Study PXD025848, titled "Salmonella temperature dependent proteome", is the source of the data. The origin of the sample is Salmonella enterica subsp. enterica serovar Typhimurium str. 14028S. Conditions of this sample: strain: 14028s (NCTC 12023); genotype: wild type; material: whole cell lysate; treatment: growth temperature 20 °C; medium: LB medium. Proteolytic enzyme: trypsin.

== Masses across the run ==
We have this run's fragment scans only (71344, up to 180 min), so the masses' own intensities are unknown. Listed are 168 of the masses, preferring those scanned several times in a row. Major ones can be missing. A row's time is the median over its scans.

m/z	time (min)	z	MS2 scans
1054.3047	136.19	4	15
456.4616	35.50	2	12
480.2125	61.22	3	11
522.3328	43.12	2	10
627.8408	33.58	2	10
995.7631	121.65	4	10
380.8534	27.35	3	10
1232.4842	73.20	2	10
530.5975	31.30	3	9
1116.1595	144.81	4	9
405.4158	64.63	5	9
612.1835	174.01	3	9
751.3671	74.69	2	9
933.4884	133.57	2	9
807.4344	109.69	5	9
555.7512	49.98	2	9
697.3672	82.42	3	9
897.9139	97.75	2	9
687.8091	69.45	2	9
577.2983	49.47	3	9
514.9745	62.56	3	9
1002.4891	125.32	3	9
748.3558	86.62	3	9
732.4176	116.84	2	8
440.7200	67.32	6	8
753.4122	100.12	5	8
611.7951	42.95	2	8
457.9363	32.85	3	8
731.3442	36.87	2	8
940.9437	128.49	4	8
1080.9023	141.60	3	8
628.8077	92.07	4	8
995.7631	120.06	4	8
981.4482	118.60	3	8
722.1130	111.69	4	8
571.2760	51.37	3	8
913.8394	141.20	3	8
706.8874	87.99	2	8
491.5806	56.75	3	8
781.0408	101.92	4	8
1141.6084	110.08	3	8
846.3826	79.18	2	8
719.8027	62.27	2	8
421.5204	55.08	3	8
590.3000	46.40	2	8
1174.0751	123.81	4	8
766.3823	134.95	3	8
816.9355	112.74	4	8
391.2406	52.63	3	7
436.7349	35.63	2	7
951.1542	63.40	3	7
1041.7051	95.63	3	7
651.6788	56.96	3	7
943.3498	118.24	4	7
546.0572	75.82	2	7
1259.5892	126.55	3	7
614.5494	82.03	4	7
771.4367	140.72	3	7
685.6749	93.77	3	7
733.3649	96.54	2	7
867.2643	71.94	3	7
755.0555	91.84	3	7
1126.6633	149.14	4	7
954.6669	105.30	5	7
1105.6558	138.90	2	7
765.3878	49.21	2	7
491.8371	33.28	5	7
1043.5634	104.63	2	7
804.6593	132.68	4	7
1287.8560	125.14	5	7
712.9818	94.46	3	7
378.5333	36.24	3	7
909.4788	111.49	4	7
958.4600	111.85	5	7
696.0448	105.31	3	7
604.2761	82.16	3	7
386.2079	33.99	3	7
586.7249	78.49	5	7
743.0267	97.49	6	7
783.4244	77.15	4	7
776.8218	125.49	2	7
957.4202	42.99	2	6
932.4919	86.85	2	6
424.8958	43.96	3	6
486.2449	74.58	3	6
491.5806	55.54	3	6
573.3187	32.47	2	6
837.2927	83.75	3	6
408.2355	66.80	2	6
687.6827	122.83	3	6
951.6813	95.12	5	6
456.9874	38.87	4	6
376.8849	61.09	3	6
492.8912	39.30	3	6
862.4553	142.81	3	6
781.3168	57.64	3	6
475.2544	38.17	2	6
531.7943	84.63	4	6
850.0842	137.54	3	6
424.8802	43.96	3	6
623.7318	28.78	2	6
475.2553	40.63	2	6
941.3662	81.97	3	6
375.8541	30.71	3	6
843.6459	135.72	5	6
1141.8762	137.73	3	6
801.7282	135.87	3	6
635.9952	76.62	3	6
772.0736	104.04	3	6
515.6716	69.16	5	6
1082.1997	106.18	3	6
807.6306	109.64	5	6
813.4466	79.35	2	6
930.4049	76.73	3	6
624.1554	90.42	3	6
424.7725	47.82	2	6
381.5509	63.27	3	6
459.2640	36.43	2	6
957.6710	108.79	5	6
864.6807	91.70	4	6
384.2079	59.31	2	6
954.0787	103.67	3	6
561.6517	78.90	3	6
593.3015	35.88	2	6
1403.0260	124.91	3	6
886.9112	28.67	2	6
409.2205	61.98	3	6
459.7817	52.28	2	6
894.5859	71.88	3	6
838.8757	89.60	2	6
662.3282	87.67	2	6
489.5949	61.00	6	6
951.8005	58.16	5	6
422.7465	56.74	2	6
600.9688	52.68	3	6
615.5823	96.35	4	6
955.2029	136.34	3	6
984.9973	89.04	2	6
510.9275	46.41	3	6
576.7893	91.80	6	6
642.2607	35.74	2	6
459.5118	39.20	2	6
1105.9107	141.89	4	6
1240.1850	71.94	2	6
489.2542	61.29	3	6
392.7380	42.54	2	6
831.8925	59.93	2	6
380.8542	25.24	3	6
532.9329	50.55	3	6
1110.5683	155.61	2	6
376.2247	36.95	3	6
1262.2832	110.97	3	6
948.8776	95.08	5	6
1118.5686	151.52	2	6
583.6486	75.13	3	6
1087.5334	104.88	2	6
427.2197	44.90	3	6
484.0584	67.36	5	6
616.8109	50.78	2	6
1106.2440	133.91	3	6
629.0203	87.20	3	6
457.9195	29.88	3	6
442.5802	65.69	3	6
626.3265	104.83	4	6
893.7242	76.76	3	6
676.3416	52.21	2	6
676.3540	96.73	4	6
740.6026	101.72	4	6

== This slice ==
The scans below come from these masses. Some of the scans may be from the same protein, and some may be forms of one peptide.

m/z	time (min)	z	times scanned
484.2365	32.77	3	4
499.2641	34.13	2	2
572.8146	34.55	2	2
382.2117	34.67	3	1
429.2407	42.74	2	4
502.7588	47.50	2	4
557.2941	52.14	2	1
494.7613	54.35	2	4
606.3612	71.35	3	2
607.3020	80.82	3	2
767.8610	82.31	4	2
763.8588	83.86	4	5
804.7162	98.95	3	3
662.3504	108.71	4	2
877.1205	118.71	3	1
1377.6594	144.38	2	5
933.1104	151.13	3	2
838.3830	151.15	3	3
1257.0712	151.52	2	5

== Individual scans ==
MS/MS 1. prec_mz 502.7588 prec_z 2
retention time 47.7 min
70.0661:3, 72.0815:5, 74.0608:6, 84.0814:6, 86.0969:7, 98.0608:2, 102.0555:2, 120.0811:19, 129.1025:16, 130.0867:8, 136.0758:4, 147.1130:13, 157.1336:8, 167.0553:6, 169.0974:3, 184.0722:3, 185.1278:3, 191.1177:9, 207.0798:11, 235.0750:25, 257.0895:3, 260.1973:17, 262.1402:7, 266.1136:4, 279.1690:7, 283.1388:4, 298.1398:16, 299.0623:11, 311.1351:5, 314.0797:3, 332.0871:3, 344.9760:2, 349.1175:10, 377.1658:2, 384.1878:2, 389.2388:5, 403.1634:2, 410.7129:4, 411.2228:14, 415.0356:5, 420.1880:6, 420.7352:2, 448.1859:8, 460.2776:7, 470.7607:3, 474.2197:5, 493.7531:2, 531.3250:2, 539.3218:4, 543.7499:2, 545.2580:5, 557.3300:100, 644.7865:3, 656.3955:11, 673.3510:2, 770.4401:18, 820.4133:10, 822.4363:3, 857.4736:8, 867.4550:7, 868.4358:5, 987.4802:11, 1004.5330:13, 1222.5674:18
Proposed sequence: M[Oxidation]SNVPAELK
Match confidence: 99%
Assignments: 147.1130 y1, 260.1973 y2, 389.2388 y3, 460.2776 y4, 557.3300 y5, 279.1690 y5++, 656.3955 y6, 770.4401 y7, 857.4736 y8, 235.0750 b2, 349.1175 b3, 448.1859 b4, 129.1025 y1-H2O, 130.0867 y1-NH3, 539.3218 y5-H2O, 384.1878 b4-CH4SO, 207.0798 a2, 470.7607 parent-CH4SO++, 493.7531 parent-H2O++, 169.0974 int. PA, 298.1398 int. PAE, 411.2228 int. PAEL, 70.0661 imm P, 72.0815 imm V, 84.0814 imm K-NH3, 86.0969 imm L/I, 102.0555 imm E

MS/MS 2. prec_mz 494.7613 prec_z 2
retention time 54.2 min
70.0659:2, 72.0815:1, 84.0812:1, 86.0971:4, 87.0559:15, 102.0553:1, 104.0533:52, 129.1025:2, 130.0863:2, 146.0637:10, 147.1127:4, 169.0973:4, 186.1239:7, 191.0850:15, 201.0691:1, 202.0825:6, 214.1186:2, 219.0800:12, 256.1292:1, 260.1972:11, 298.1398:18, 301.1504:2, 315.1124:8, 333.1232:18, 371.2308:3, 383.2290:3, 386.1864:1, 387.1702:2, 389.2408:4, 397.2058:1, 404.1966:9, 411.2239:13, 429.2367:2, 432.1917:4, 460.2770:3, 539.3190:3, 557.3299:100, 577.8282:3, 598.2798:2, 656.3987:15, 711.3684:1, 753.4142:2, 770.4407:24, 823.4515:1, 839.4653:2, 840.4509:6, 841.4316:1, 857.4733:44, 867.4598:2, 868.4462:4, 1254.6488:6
Against scan 1, the neutral mass is about 16.00 Da lighter. Shared peaks include scan 1's y1, y2, y3, y4, y5, y6, y7 and y8. Shifted by that mass: that scan's b2 to 219.0800, b3 to 333.1232, b4 to 432.1917.
Proposed sequence: MSNVPAELK
Match confidence: 99%
Assignments: 147.1127 y1, 260.1972 y2, 389.2408 y3, 460.2770 y4, 557.3299 y5, 656.3987 y6, 770.4407 y7, 857.4733 y8, 429.2367 y8++, 219.0800 b2, 333.1232 b3, 432.1917 b4, 129.1025 y1-H2O, 130.0863 y1-NH3, 371.2308 y3-H2O, 539.3190 y5-H2O, 753.4142 y7-NH3, 839.4653 y8-H2O, 840.4509 y8-NH3, 201.0691 b2-H2O, 315.1124 b3-H2O, 191.0850 a2, 404.1966 a4, 169.0973 int. PA, 186.1239 int. NV-CO, 202.0825 int. SN, 214.1186 int. NV, 298.1398 int. PAE, 301.1504 int. SNV, 397.2058 int. VPAE, 411.2239 int. PAEL, 70.0659 imm P, 72.0815 imm V, 84.0812 imm K-NH3, 86.0971 imm L/I, 87.0559 imm N, 102.0553 imm E, 104.0533 imm M

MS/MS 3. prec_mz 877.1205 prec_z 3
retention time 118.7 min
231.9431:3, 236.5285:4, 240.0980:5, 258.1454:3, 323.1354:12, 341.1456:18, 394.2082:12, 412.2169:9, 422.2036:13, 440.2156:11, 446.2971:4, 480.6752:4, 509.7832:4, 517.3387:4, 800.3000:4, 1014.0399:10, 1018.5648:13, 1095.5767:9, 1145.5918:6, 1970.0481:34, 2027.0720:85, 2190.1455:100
Proposed sequence: [Gln->pyro-Glu]-QQTVYGPLMEYIADNRIHAVSIK
Match confidence: 90%
Assignments: 446.2971 y4, 517.3387 y5, 1970.0481 y17, 2027.0720 y18, 1014.0399 y18++, 2190.1455 y19, 1095.5767 y19++, 240.0980 b2, 341.1456 b3, 440.2156 b4, 323.1354 b3-H2O, 422.2036 b4-H2O, 412.2169 a4, 258.1454 int. AVS

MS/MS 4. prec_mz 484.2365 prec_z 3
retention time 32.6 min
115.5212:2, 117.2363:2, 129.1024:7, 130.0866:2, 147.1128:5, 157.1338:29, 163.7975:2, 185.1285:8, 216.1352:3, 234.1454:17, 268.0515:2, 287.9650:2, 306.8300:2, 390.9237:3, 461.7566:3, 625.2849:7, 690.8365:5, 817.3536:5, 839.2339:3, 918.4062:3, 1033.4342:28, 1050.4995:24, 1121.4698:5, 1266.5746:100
Proposed sequence: ALSEVRANC[Carbamidomethyl]TDSK
Match confidence: 90%
Assignments: 147.1128 y1, 234.1454 y2, 1050.4995 y9, 1266.5746 y11, 185.1285 b2, 129.1024 y1-H2O, 130.0866 y1-NH3, 216.1352 y2-H2O, 157.1338 a2

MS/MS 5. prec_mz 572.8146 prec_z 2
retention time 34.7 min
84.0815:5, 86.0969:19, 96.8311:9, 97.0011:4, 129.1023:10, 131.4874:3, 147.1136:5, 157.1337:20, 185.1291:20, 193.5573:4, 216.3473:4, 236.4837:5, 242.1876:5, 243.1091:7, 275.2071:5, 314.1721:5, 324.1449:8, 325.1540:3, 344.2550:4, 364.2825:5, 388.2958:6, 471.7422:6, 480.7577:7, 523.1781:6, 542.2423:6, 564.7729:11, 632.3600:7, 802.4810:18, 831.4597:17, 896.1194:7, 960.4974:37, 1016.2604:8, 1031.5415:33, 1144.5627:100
Proposed sequence: LAEAQDELKK
Match confidence: 99%
Assignments: 147.1136 y1, 275.2071 y2, 388.2958 y3, 632.3600 y5, 831.4597 y7, 960.4974 y8, 480.7577 y8++, 1031.5415 y9, 185.1291 b2, 314.1721 b3, 129.1023 y1-H2O, 471.7422 y8-H2O++, 157.1337 a2, 242.1876 int. LK, 84.0815 imm K-NH3, 86.0969 imm L/I

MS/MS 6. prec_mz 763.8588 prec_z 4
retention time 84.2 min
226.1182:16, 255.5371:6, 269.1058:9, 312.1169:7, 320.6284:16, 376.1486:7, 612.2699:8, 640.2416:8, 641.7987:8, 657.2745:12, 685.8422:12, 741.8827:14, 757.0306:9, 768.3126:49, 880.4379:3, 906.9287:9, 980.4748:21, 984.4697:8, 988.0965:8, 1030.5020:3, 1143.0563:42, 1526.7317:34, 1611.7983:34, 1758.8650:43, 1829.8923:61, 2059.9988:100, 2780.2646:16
Proposed sequence: MHENQQPQTEAFELSAAEREAIEHEK
Match confidence: 90%
Assignments: 741.8827 y13++, 1611.7983 y14, 1758.8650 y15, 1829.8923 y16, 2059.9988 y18, 1030.5020 y18++, 1143.0563 y20++, 269.1058 b2, 640.2416 b5, 320.6284 b5++, 768.3126 b6, 906.9287 y16-NH3++, 312.1169 b5-NH3++, 376.1486 b6-NH3++, 226.1182 int. QP

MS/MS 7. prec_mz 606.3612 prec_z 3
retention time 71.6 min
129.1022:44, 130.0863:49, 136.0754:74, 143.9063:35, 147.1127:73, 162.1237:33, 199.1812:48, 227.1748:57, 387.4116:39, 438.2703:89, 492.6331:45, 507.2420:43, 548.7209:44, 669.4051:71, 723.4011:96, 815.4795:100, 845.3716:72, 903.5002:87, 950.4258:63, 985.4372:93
Proposed sequence: none found

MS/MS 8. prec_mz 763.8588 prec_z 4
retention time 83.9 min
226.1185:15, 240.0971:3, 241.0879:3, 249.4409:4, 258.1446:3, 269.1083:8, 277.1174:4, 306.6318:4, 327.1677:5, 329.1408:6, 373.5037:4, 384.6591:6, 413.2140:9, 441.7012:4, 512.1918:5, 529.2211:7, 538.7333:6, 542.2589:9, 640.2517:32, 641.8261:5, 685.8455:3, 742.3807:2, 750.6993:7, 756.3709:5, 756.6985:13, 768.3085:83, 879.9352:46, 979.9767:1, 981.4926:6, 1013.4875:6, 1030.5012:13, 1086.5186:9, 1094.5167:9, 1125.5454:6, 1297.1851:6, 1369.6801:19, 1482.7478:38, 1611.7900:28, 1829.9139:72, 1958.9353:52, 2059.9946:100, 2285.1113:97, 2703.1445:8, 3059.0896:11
The same precursor as scan 6 and at about the same time. The peaks in common include that scan's b2, b5, b6, y14, y16, y18 and y18++.
Proposed sequence: MHENQQPQTEAFELSAAEREAIEHEK
Match confidence: 99%
Assignments: 413.2140 y3, 542.2589 y4, 641.8261 y11++, 1369.6801 y12, 1482.7478 y13, 1611.7900 y14, 879.9352 y15++, 1829.9139 y16, 1958.9353 y17, 979.9767 y17++, 2059.9946 y18, 1030.5012 y18++, 1094.5167 y19++, 2285.1113 y20, 269.1083 b2, 512.1918 b4, 640.2517 b5, 768.3085 b6, 384.6591 b6++, 258.1446 y2-H2O, 538.7333 b9-H2O++, 226.1185 int. QP, 277.1174 int. FE, 327.1677 int. PQT

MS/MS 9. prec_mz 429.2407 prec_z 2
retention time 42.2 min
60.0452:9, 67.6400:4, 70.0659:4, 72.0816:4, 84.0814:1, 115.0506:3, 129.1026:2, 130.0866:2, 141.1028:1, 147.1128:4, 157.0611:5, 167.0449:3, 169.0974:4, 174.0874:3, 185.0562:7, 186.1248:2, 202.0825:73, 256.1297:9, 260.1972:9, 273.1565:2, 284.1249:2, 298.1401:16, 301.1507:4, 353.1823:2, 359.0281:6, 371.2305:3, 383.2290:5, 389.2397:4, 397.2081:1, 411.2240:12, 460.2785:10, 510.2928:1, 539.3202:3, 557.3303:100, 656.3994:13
Compared with scan 2, this peptide measures about 131.04 Da lighter. Shared peaks include scan 2's y1, y2, y3, y4, y5 and y6. Shifted by that mass: that scan's b3 to 202.0825 (b2 here), b4 to 301.1507 (b3 here).
Proposed sequence: SNVPAELK
Match confidence: 99%
Assignments: 147.1128 y1, 260.1972 y2, 389.2397 y3, 460.2785 y4, 557.3303 y5, 656.3994 y6, 202.0825 b2, 301.1507 b3, 129.1026 y1-H2O, 130.0866 y1-NH3, 371.2305 y3-H2O, 539.3202 y5-H2O, 185.0562 b2-NH3, 284.1249 b3-NH3, 60.0452 a1, 174.0874 a2, 273.1565 a3, 141.1028 int. PA-CO, 169.0974 int. PA, 298.1401 int. PAE, 397.2081 int. VPAE, 411.2240 int. PAEL, 70.0659 imm P, 72.0816 imm V, 84.0814 imm K-NH3

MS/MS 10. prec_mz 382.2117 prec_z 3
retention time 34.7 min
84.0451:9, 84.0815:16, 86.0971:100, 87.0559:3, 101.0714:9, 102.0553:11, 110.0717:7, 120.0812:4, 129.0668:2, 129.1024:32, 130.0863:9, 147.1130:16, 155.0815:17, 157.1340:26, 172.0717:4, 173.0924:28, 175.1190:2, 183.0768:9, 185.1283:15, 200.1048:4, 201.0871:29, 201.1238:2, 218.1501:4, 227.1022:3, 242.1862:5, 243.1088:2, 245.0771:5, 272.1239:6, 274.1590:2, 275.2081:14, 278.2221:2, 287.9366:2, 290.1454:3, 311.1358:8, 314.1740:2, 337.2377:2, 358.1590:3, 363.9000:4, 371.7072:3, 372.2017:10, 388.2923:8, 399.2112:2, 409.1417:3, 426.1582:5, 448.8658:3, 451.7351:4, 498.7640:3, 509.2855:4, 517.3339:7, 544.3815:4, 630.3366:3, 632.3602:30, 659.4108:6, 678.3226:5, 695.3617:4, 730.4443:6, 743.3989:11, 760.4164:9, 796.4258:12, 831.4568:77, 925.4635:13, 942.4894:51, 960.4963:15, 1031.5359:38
The same neutral mass as scan 5, in a different charge state and at about the same time. Shared peaks include scan 5's b3, y1, y2, y3, y5, y7, y8 and y9.
Proposed sequence: LAEAQDELKK
Match confidence: 99%
Assignments: 147.1130 y1, 275.2081 y2, 388.2923 y3, 517.3339 y4, 632.3602 y5, 760.4164 y6, 831.4568 y7, 960.4963 y8, 1031.5359 y9, 185.1283 b2, 314.1740 b3, 129.1024 y1-H2O, 130.0863 y1-NH3, 743.3989 y6-NH3, 371.7072 y6-H2O++, 372.2017 y6-NH3++, 942.4894 y8-H2O, 157.1340 a2, 173.0924 int. AE-CO, 183.0768 int. AE-H2O, 200.1048 int. AQ, 201.0871 int. AE, 242.1862 int. LK, 245.0771 int. DE, 272.1239 int. AEA, 358.1590 int. DEL, 84.0451 imm E-H2O, 84.0815 imm K-NH3, 86.0971 imm L/I, 101.0714 imm Q, 102.0553 imm E

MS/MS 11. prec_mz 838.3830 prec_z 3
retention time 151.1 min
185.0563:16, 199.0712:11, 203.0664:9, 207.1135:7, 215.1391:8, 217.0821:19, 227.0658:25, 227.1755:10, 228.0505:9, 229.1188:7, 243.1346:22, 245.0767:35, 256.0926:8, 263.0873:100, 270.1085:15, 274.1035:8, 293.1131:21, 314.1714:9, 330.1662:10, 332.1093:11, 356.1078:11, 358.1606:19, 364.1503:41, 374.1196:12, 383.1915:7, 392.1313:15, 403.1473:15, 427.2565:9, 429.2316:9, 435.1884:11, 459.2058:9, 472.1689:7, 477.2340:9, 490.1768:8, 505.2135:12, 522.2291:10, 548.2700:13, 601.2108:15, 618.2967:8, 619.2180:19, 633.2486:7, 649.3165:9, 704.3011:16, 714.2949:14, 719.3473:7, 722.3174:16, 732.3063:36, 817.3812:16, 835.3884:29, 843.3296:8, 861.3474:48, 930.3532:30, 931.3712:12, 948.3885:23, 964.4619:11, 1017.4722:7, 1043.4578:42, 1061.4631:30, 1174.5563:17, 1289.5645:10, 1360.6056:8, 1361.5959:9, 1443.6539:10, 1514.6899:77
Proposed sequence: ASDESELESLLDATAYEALLEDE
Match confidence: 99%
Assignments: 263.0873 y2, 392.1313 y3, 505.2135 y4, 618.2967 y5, 274.1035 b3, 403.1473 b4, 490.1768 b5, 619.2180 b6, 732.3063 b7, 861.3474 b8, 948.3885 b9, 1061.4631 b10, 1174.5563 b11, 1289.5645 b12, 1360.6056 b13, 245.0767 y2-H2O, 374.1196 y3-H2O, 256.0926 b3-H2O, 472.1689 b5-H2O, 601.2108 b6-H2O, 714.2949 b7-H2O, 843.3296 b8-H2O, 1043.4578 b10-H2O, 1443.6539 b14-H2O, 1514.6899 b15-H2O, 185.0563 int. SD-H2O, 199.0712 int. ES-H2O, 203.0664 int. SD, 215.1391 int. EL-CO, 217.0821 int. ES, 227.1755 int. LL, 229.1188 int. LD, 243.1346 int. EL, 293.1131 int. YE, 314.1714 int. EAL, 330.1662 int. SEL, 332.1093 int. SDE, 358.1606 int. LED, 364.1503 int. AYE, 427.2565 int. EALL, 429.2316 int. SLLD, 435.1884 int. AYEA, 459.2058 int. ESEL, 477.2340 int. YEAL

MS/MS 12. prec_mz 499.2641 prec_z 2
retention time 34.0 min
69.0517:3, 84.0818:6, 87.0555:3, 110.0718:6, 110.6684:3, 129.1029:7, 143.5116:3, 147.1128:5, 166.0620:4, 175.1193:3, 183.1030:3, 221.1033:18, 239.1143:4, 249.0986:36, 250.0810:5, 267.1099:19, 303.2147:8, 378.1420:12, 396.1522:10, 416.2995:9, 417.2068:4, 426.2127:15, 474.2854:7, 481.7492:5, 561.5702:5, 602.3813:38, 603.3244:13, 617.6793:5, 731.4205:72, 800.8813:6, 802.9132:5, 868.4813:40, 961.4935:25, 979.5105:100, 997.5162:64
Proposed sequence: EHEWLRK
Match confidence: 99%
Assignments: 147.1128 y1, 303.2147 y2, 416.2995 y3, 602.3813 y4, 731.4205 y5, 868.4813 y6, 267.1099 b2, 396.1522 b3, 426.2127 b6++, 129.1029 y1-H2O, 249.0986 b2-H2O, 378.1420 b3-H2O, 417.2068 b6-H2O++, 239.1143 a2, 84.0818 imm K-NH3, 110.0718 imm H

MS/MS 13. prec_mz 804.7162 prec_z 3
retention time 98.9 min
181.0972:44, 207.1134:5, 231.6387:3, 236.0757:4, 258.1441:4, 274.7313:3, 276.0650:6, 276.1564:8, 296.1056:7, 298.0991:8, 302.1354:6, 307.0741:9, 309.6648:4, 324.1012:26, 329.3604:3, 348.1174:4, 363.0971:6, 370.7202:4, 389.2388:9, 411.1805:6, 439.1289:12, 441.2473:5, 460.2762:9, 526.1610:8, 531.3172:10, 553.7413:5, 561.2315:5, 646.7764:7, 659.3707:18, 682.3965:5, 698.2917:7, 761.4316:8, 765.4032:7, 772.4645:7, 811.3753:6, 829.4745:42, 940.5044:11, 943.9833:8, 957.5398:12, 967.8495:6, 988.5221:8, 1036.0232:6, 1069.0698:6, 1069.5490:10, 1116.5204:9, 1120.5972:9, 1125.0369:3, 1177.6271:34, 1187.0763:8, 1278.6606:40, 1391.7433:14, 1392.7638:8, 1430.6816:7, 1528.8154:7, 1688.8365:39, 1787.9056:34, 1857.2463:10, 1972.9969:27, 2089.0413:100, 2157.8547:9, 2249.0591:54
Proposed sequence: YC[Carbamidomethyl]DSVVC[Carbamidomethyl]HITGYQGIQAALEK
Match confidence: 99%
Assignments: 276.1564 y2, 389.2388 y3, 460.2762 y4, 531.3172 y5, 659.3707 y6, 772.4645 y7, 829.4745 y8, 957.5398 y9, 1120.5972 y10, 1177.6271 y11, 1278.6606 y12, 1391.7433 y13, 1528.8154 y14, 1688.8365 y15, 1787.9056 y16, 943.9833 y17++, 2089.0413 y19, 2249.0591 y20, 1125.0369 y20++, 324.1012 b2, 439.1289 b3, 526.1610 b4, 646.7764 b11++, 258.1441 y2-H2O, 940.5044 y9-NH3, 1036.0232 y19-H2O++, 1116.5204 y20-NH3++, 296.1056 a2, 276.0650 int. C[Carbamidomethyl]D, 298.0991 int. C[Carbamidomethyl]H, 302.1354 int. DSV, 363.0971 int. C[Carbamidomethyl]DS, 411.1805 int. C[Carbamidomethyl]HI

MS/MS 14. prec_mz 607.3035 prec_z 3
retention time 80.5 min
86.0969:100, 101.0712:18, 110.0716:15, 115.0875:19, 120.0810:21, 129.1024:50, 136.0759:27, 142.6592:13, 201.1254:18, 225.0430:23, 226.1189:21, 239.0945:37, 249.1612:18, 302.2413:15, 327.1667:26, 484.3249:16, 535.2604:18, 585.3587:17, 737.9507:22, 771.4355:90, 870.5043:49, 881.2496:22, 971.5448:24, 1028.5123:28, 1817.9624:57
Proposed sequence: no reliable match

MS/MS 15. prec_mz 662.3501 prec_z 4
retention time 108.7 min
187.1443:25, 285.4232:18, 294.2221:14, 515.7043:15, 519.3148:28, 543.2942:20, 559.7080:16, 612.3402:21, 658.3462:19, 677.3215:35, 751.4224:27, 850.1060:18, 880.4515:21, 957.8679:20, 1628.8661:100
Proposed sequence: QQTVYGPLMEYIADNRIHAVSIK
Match confidence: 55%
Could also be: QQTVYGPLM[Oxidation]EFIADNRIHAVSIK (5%)
More than one sequence is compatible with the scan.
Assignments (top candidate): 519.3148 y9++, 612.3402 y11++, 1628.8661 y14, 880.4515 y15++, 677.3215 b6

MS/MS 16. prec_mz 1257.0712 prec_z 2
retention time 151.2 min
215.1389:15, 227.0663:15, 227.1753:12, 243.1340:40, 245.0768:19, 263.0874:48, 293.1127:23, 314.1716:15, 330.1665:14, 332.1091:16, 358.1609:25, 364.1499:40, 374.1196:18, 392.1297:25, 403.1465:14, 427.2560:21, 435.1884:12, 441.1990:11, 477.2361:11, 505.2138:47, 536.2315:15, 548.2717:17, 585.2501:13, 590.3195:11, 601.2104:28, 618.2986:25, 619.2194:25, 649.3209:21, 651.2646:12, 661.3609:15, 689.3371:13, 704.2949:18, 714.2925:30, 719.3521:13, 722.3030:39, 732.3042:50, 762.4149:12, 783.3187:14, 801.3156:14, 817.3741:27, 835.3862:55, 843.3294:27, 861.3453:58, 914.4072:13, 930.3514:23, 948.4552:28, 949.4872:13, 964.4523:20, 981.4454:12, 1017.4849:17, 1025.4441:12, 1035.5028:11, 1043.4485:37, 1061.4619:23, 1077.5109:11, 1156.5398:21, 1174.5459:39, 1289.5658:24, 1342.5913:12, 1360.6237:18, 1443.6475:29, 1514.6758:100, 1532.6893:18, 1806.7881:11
The same neutral mass as scan 11, in a different charge state and at about the same time. The peaks in common include that scan's b8, b10, b11, b12, y2, y3, y4 and y5.
Proposed sequence: ASDESELESLLDATAYEALLEDE
Match confidence: 99%
Assignments: 263.0874 y2, 392.1297 y3, 505.2138 y4, 618.2986 y5, 689.3371 y6, 981.4454 y8, 403.1465 b4, 619.2194 b6, 732.3042 b7, 861.3453 b8, 1061.4619 b10, 1174.5459 b11, 1289.5658 b12, 1532.6893 b15, 245.0768 y2-H2O, 374.1196 y3-H2O, 601.2104 b6-H2O, 714.2925 b7-H2O, 843.3294 b8-H2O, 1043.4485 b10-H2O, 1156.5398 b11-H2O, 1342.5913 b13-H2O, 1443.6475 b14-H2O, 1514.6758 b15-H2O, 1806.7881 b17-H2O, 215.1389 int. EL-CO, 227.1753 int. LL, 243.1340 int. EL, 293.1127 int. YE, 314.1716 int. EAL, 330.1665 int. SEL, 332.1091 int. SDE, 358.1609 int. LED, 364.1499 int. AYE, 427.2560 int. EALL, 435.1884 int. AYEA, 477.2361 int. YEAL

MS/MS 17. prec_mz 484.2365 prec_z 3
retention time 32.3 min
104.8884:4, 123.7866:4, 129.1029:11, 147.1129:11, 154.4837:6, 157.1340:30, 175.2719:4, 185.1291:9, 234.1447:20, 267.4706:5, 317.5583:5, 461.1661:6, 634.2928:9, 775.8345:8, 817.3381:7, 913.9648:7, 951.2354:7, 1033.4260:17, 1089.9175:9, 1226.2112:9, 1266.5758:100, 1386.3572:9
The same precursor as scan 4 and at about the same time. The peaks in common include scan 4's b2, y1, y2 and y11.
Proposed sequence: ALSEVRANC[Carbamidomethyl]TDSK
Match confidence: 90%
Assignments: 147.1129 y1, 234.1447 y2, 1266.5758 y11, 185.1291 b2, 129.1029 y1-H2O, 157.1340 a2

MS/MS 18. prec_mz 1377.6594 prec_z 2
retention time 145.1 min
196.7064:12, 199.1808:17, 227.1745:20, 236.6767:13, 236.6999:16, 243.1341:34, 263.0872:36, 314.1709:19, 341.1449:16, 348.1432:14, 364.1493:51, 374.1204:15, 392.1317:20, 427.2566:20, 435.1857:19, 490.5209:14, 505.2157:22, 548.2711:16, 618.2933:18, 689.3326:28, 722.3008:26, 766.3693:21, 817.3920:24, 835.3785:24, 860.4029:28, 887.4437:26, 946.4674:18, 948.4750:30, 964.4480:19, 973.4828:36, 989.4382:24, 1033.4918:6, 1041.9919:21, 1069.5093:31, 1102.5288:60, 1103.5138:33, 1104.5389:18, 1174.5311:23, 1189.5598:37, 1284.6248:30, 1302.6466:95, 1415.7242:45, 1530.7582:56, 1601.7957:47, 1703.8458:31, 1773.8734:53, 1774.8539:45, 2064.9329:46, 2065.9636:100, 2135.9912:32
Compared with scan 16, this peptide measures about 241.18 Da heavier. Shared peaks include scan 16's y2, y3, y4, y5 and y6. Moved by the same mass: scan 16's b6 to 860.4029 (b8 here), b7 to 973.4828 (b9 here), b8 to 1102.5288 (b10 here), b10 to 1302.6466 (b12 here), b11 to 1415.7242 (b13 here).
Proposed sequence: IKASDESELESLLDATAYEALLEDE
Match confidence: 99%
Assignments: 263.0872 y2, 392.1317 y3, 505.2157 y4, 618.2933 y5, 689.3326 y6, 860.4029 b8, 973.4828 b9, 1102.5288 b10, 1189.5598 b11, 1302.6466 b12, 1415.7242 b13, 1530.7582 b14, 1601.7957 b15, 1773.8734 b17, 887.4437 b17++, 2065.9636 b19, 1033.4918 b19++, 374.1204 y3-H2O, 1284.6248 b12-H2O, 199.1808 int. LL-CO, 227.1745 int. LL, 243.1341 int. EL, 314.1709 int. EAL, 364.1493 int. AYE, 427.2566 int. EALL, 435.1857 int. AYEA

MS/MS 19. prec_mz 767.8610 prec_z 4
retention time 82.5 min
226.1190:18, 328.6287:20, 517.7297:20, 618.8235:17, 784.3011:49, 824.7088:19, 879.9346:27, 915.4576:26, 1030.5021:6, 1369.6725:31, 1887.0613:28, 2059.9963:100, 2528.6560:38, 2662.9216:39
Against scan 6, this peptide measures about 16.01 Da heavier. Recurring here: that scan's y18 and y18++. Moved by the same mass, divided by the ion's charge: scan 6's b5++ to 328.6287.
Proposed sequence: M[Oxidation]HENQQPQTEAFELSAAEREAIEHEK
Match confidence: 60%
Assignments: 1369.6725 y12, 879.9346 y15++, 915.4576 y16++, 2059.9963 y18, 1030.5021 y18++, 328.6287 b5++, 784.3011 b6, 226.1190 int. QP

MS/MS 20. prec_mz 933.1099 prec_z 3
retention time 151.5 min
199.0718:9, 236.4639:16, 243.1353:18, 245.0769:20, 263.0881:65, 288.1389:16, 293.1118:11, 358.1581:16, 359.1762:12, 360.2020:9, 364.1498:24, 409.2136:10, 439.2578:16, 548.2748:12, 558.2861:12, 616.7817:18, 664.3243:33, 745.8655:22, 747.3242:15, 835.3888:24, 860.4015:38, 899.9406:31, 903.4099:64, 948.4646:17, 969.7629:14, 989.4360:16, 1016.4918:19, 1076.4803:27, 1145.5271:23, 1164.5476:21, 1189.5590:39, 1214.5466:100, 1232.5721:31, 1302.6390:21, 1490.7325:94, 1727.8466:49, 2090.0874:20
Proposed sequence: [Carbamyl]-IKASDESELESLLDATAYEALLEDE
Match confidence: 35%
Assignments: 263.0881 y2, 558.2861 b5, 903.4099 b8, 1016.4918 b9, 1145.5271 b10, 1232.5721 b11, 616.7817 b11++, 245.0769 y2-H2O, 1214.5466 b11-H2O, 664.3243 b12-H2O++, 1727.8466 b16-H2O, 899.9406 b17-H2O++, 243.1353 int. EL, 293.1118 int. YE, 364.1498 int. AYE

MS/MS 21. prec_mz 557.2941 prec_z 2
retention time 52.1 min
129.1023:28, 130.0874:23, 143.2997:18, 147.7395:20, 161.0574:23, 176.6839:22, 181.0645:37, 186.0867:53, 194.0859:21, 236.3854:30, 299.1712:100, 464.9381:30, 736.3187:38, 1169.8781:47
Proposed sequence: no peptide assigned

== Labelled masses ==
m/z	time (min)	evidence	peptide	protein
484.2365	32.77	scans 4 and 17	ALSEVRANC[Carbamidomethyl]TDSK	yqjC
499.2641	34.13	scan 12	EHEWLRK	gcvH
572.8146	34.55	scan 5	LAEAQDELKK	yqjC
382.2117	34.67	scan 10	LAEAQDELKK	yqjC
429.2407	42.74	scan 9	SNVPAELK	gcvH
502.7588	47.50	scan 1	M[Oxidation]SNVPAELK	gcvH
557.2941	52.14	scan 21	not assigned	-
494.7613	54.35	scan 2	MSNVPAELK	gcvH
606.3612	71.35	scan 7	not assigned	-
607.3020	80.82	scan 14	not assigned	-
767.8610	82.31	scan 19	M[Oxidation]HENQQPQTEAFELSAAEREAIEHEK (uncertain)	nuoE, if the peptide is right
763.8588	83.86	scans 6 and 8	MHENQQPQTEAFELSAAEREAIEHEK	nuoE
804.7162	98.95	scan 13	YC[Carbamidomethyl]DSVVC[Carbamidomethyl]HITGYQGIQAALEK	nuoE
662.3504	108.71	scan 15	QQTVYGPLMEYIADNRIHAVSIK (uncertain)	yrbA, if the peptide is right
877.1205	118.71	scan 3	[Gln->pyro-Glu]-QQTVYGPLMEYIADNRIHAVSIK	yrbA
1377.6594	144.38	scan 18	IKASDESELESLLDATAYEALLEDE	gcvH
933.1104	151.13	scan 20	[Carbamyl]-IKASDESELESLLDATAYEALLEDE (only a guess)	gcvH, if the peptide is right
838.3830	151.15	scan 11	ASDESELESLLDATAYEALLEDE	gcvH
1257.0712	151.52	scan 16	ASDESELESLLDATAYEALLEDE	gcvH

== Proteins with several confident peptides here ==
- Scans 1, 2, 9, 11, 12, 16 and 18: 5 peptides of Glycine cleavage system H protein (gcvH, Q8ZM75). These scans cover residues 1-9, 13-19 and 105-129 of its 129 residues. Scan 20 may belong here too.
- Scans 4, 5, 10 and 17: 2 peptides of Periplasmic protein (yqjC, A0A0F6B715). These scans cover residues 53-65 and 107-116 of its 122 residues.
- Scans 6, 8 and 13: 2 peptides of NADH-quinone oxidoreductase subunit E (nuoE, P0A1Y8). These scans cover residues 1-26 and 91-111 of its 166 residues. Scan 19 may belong here too.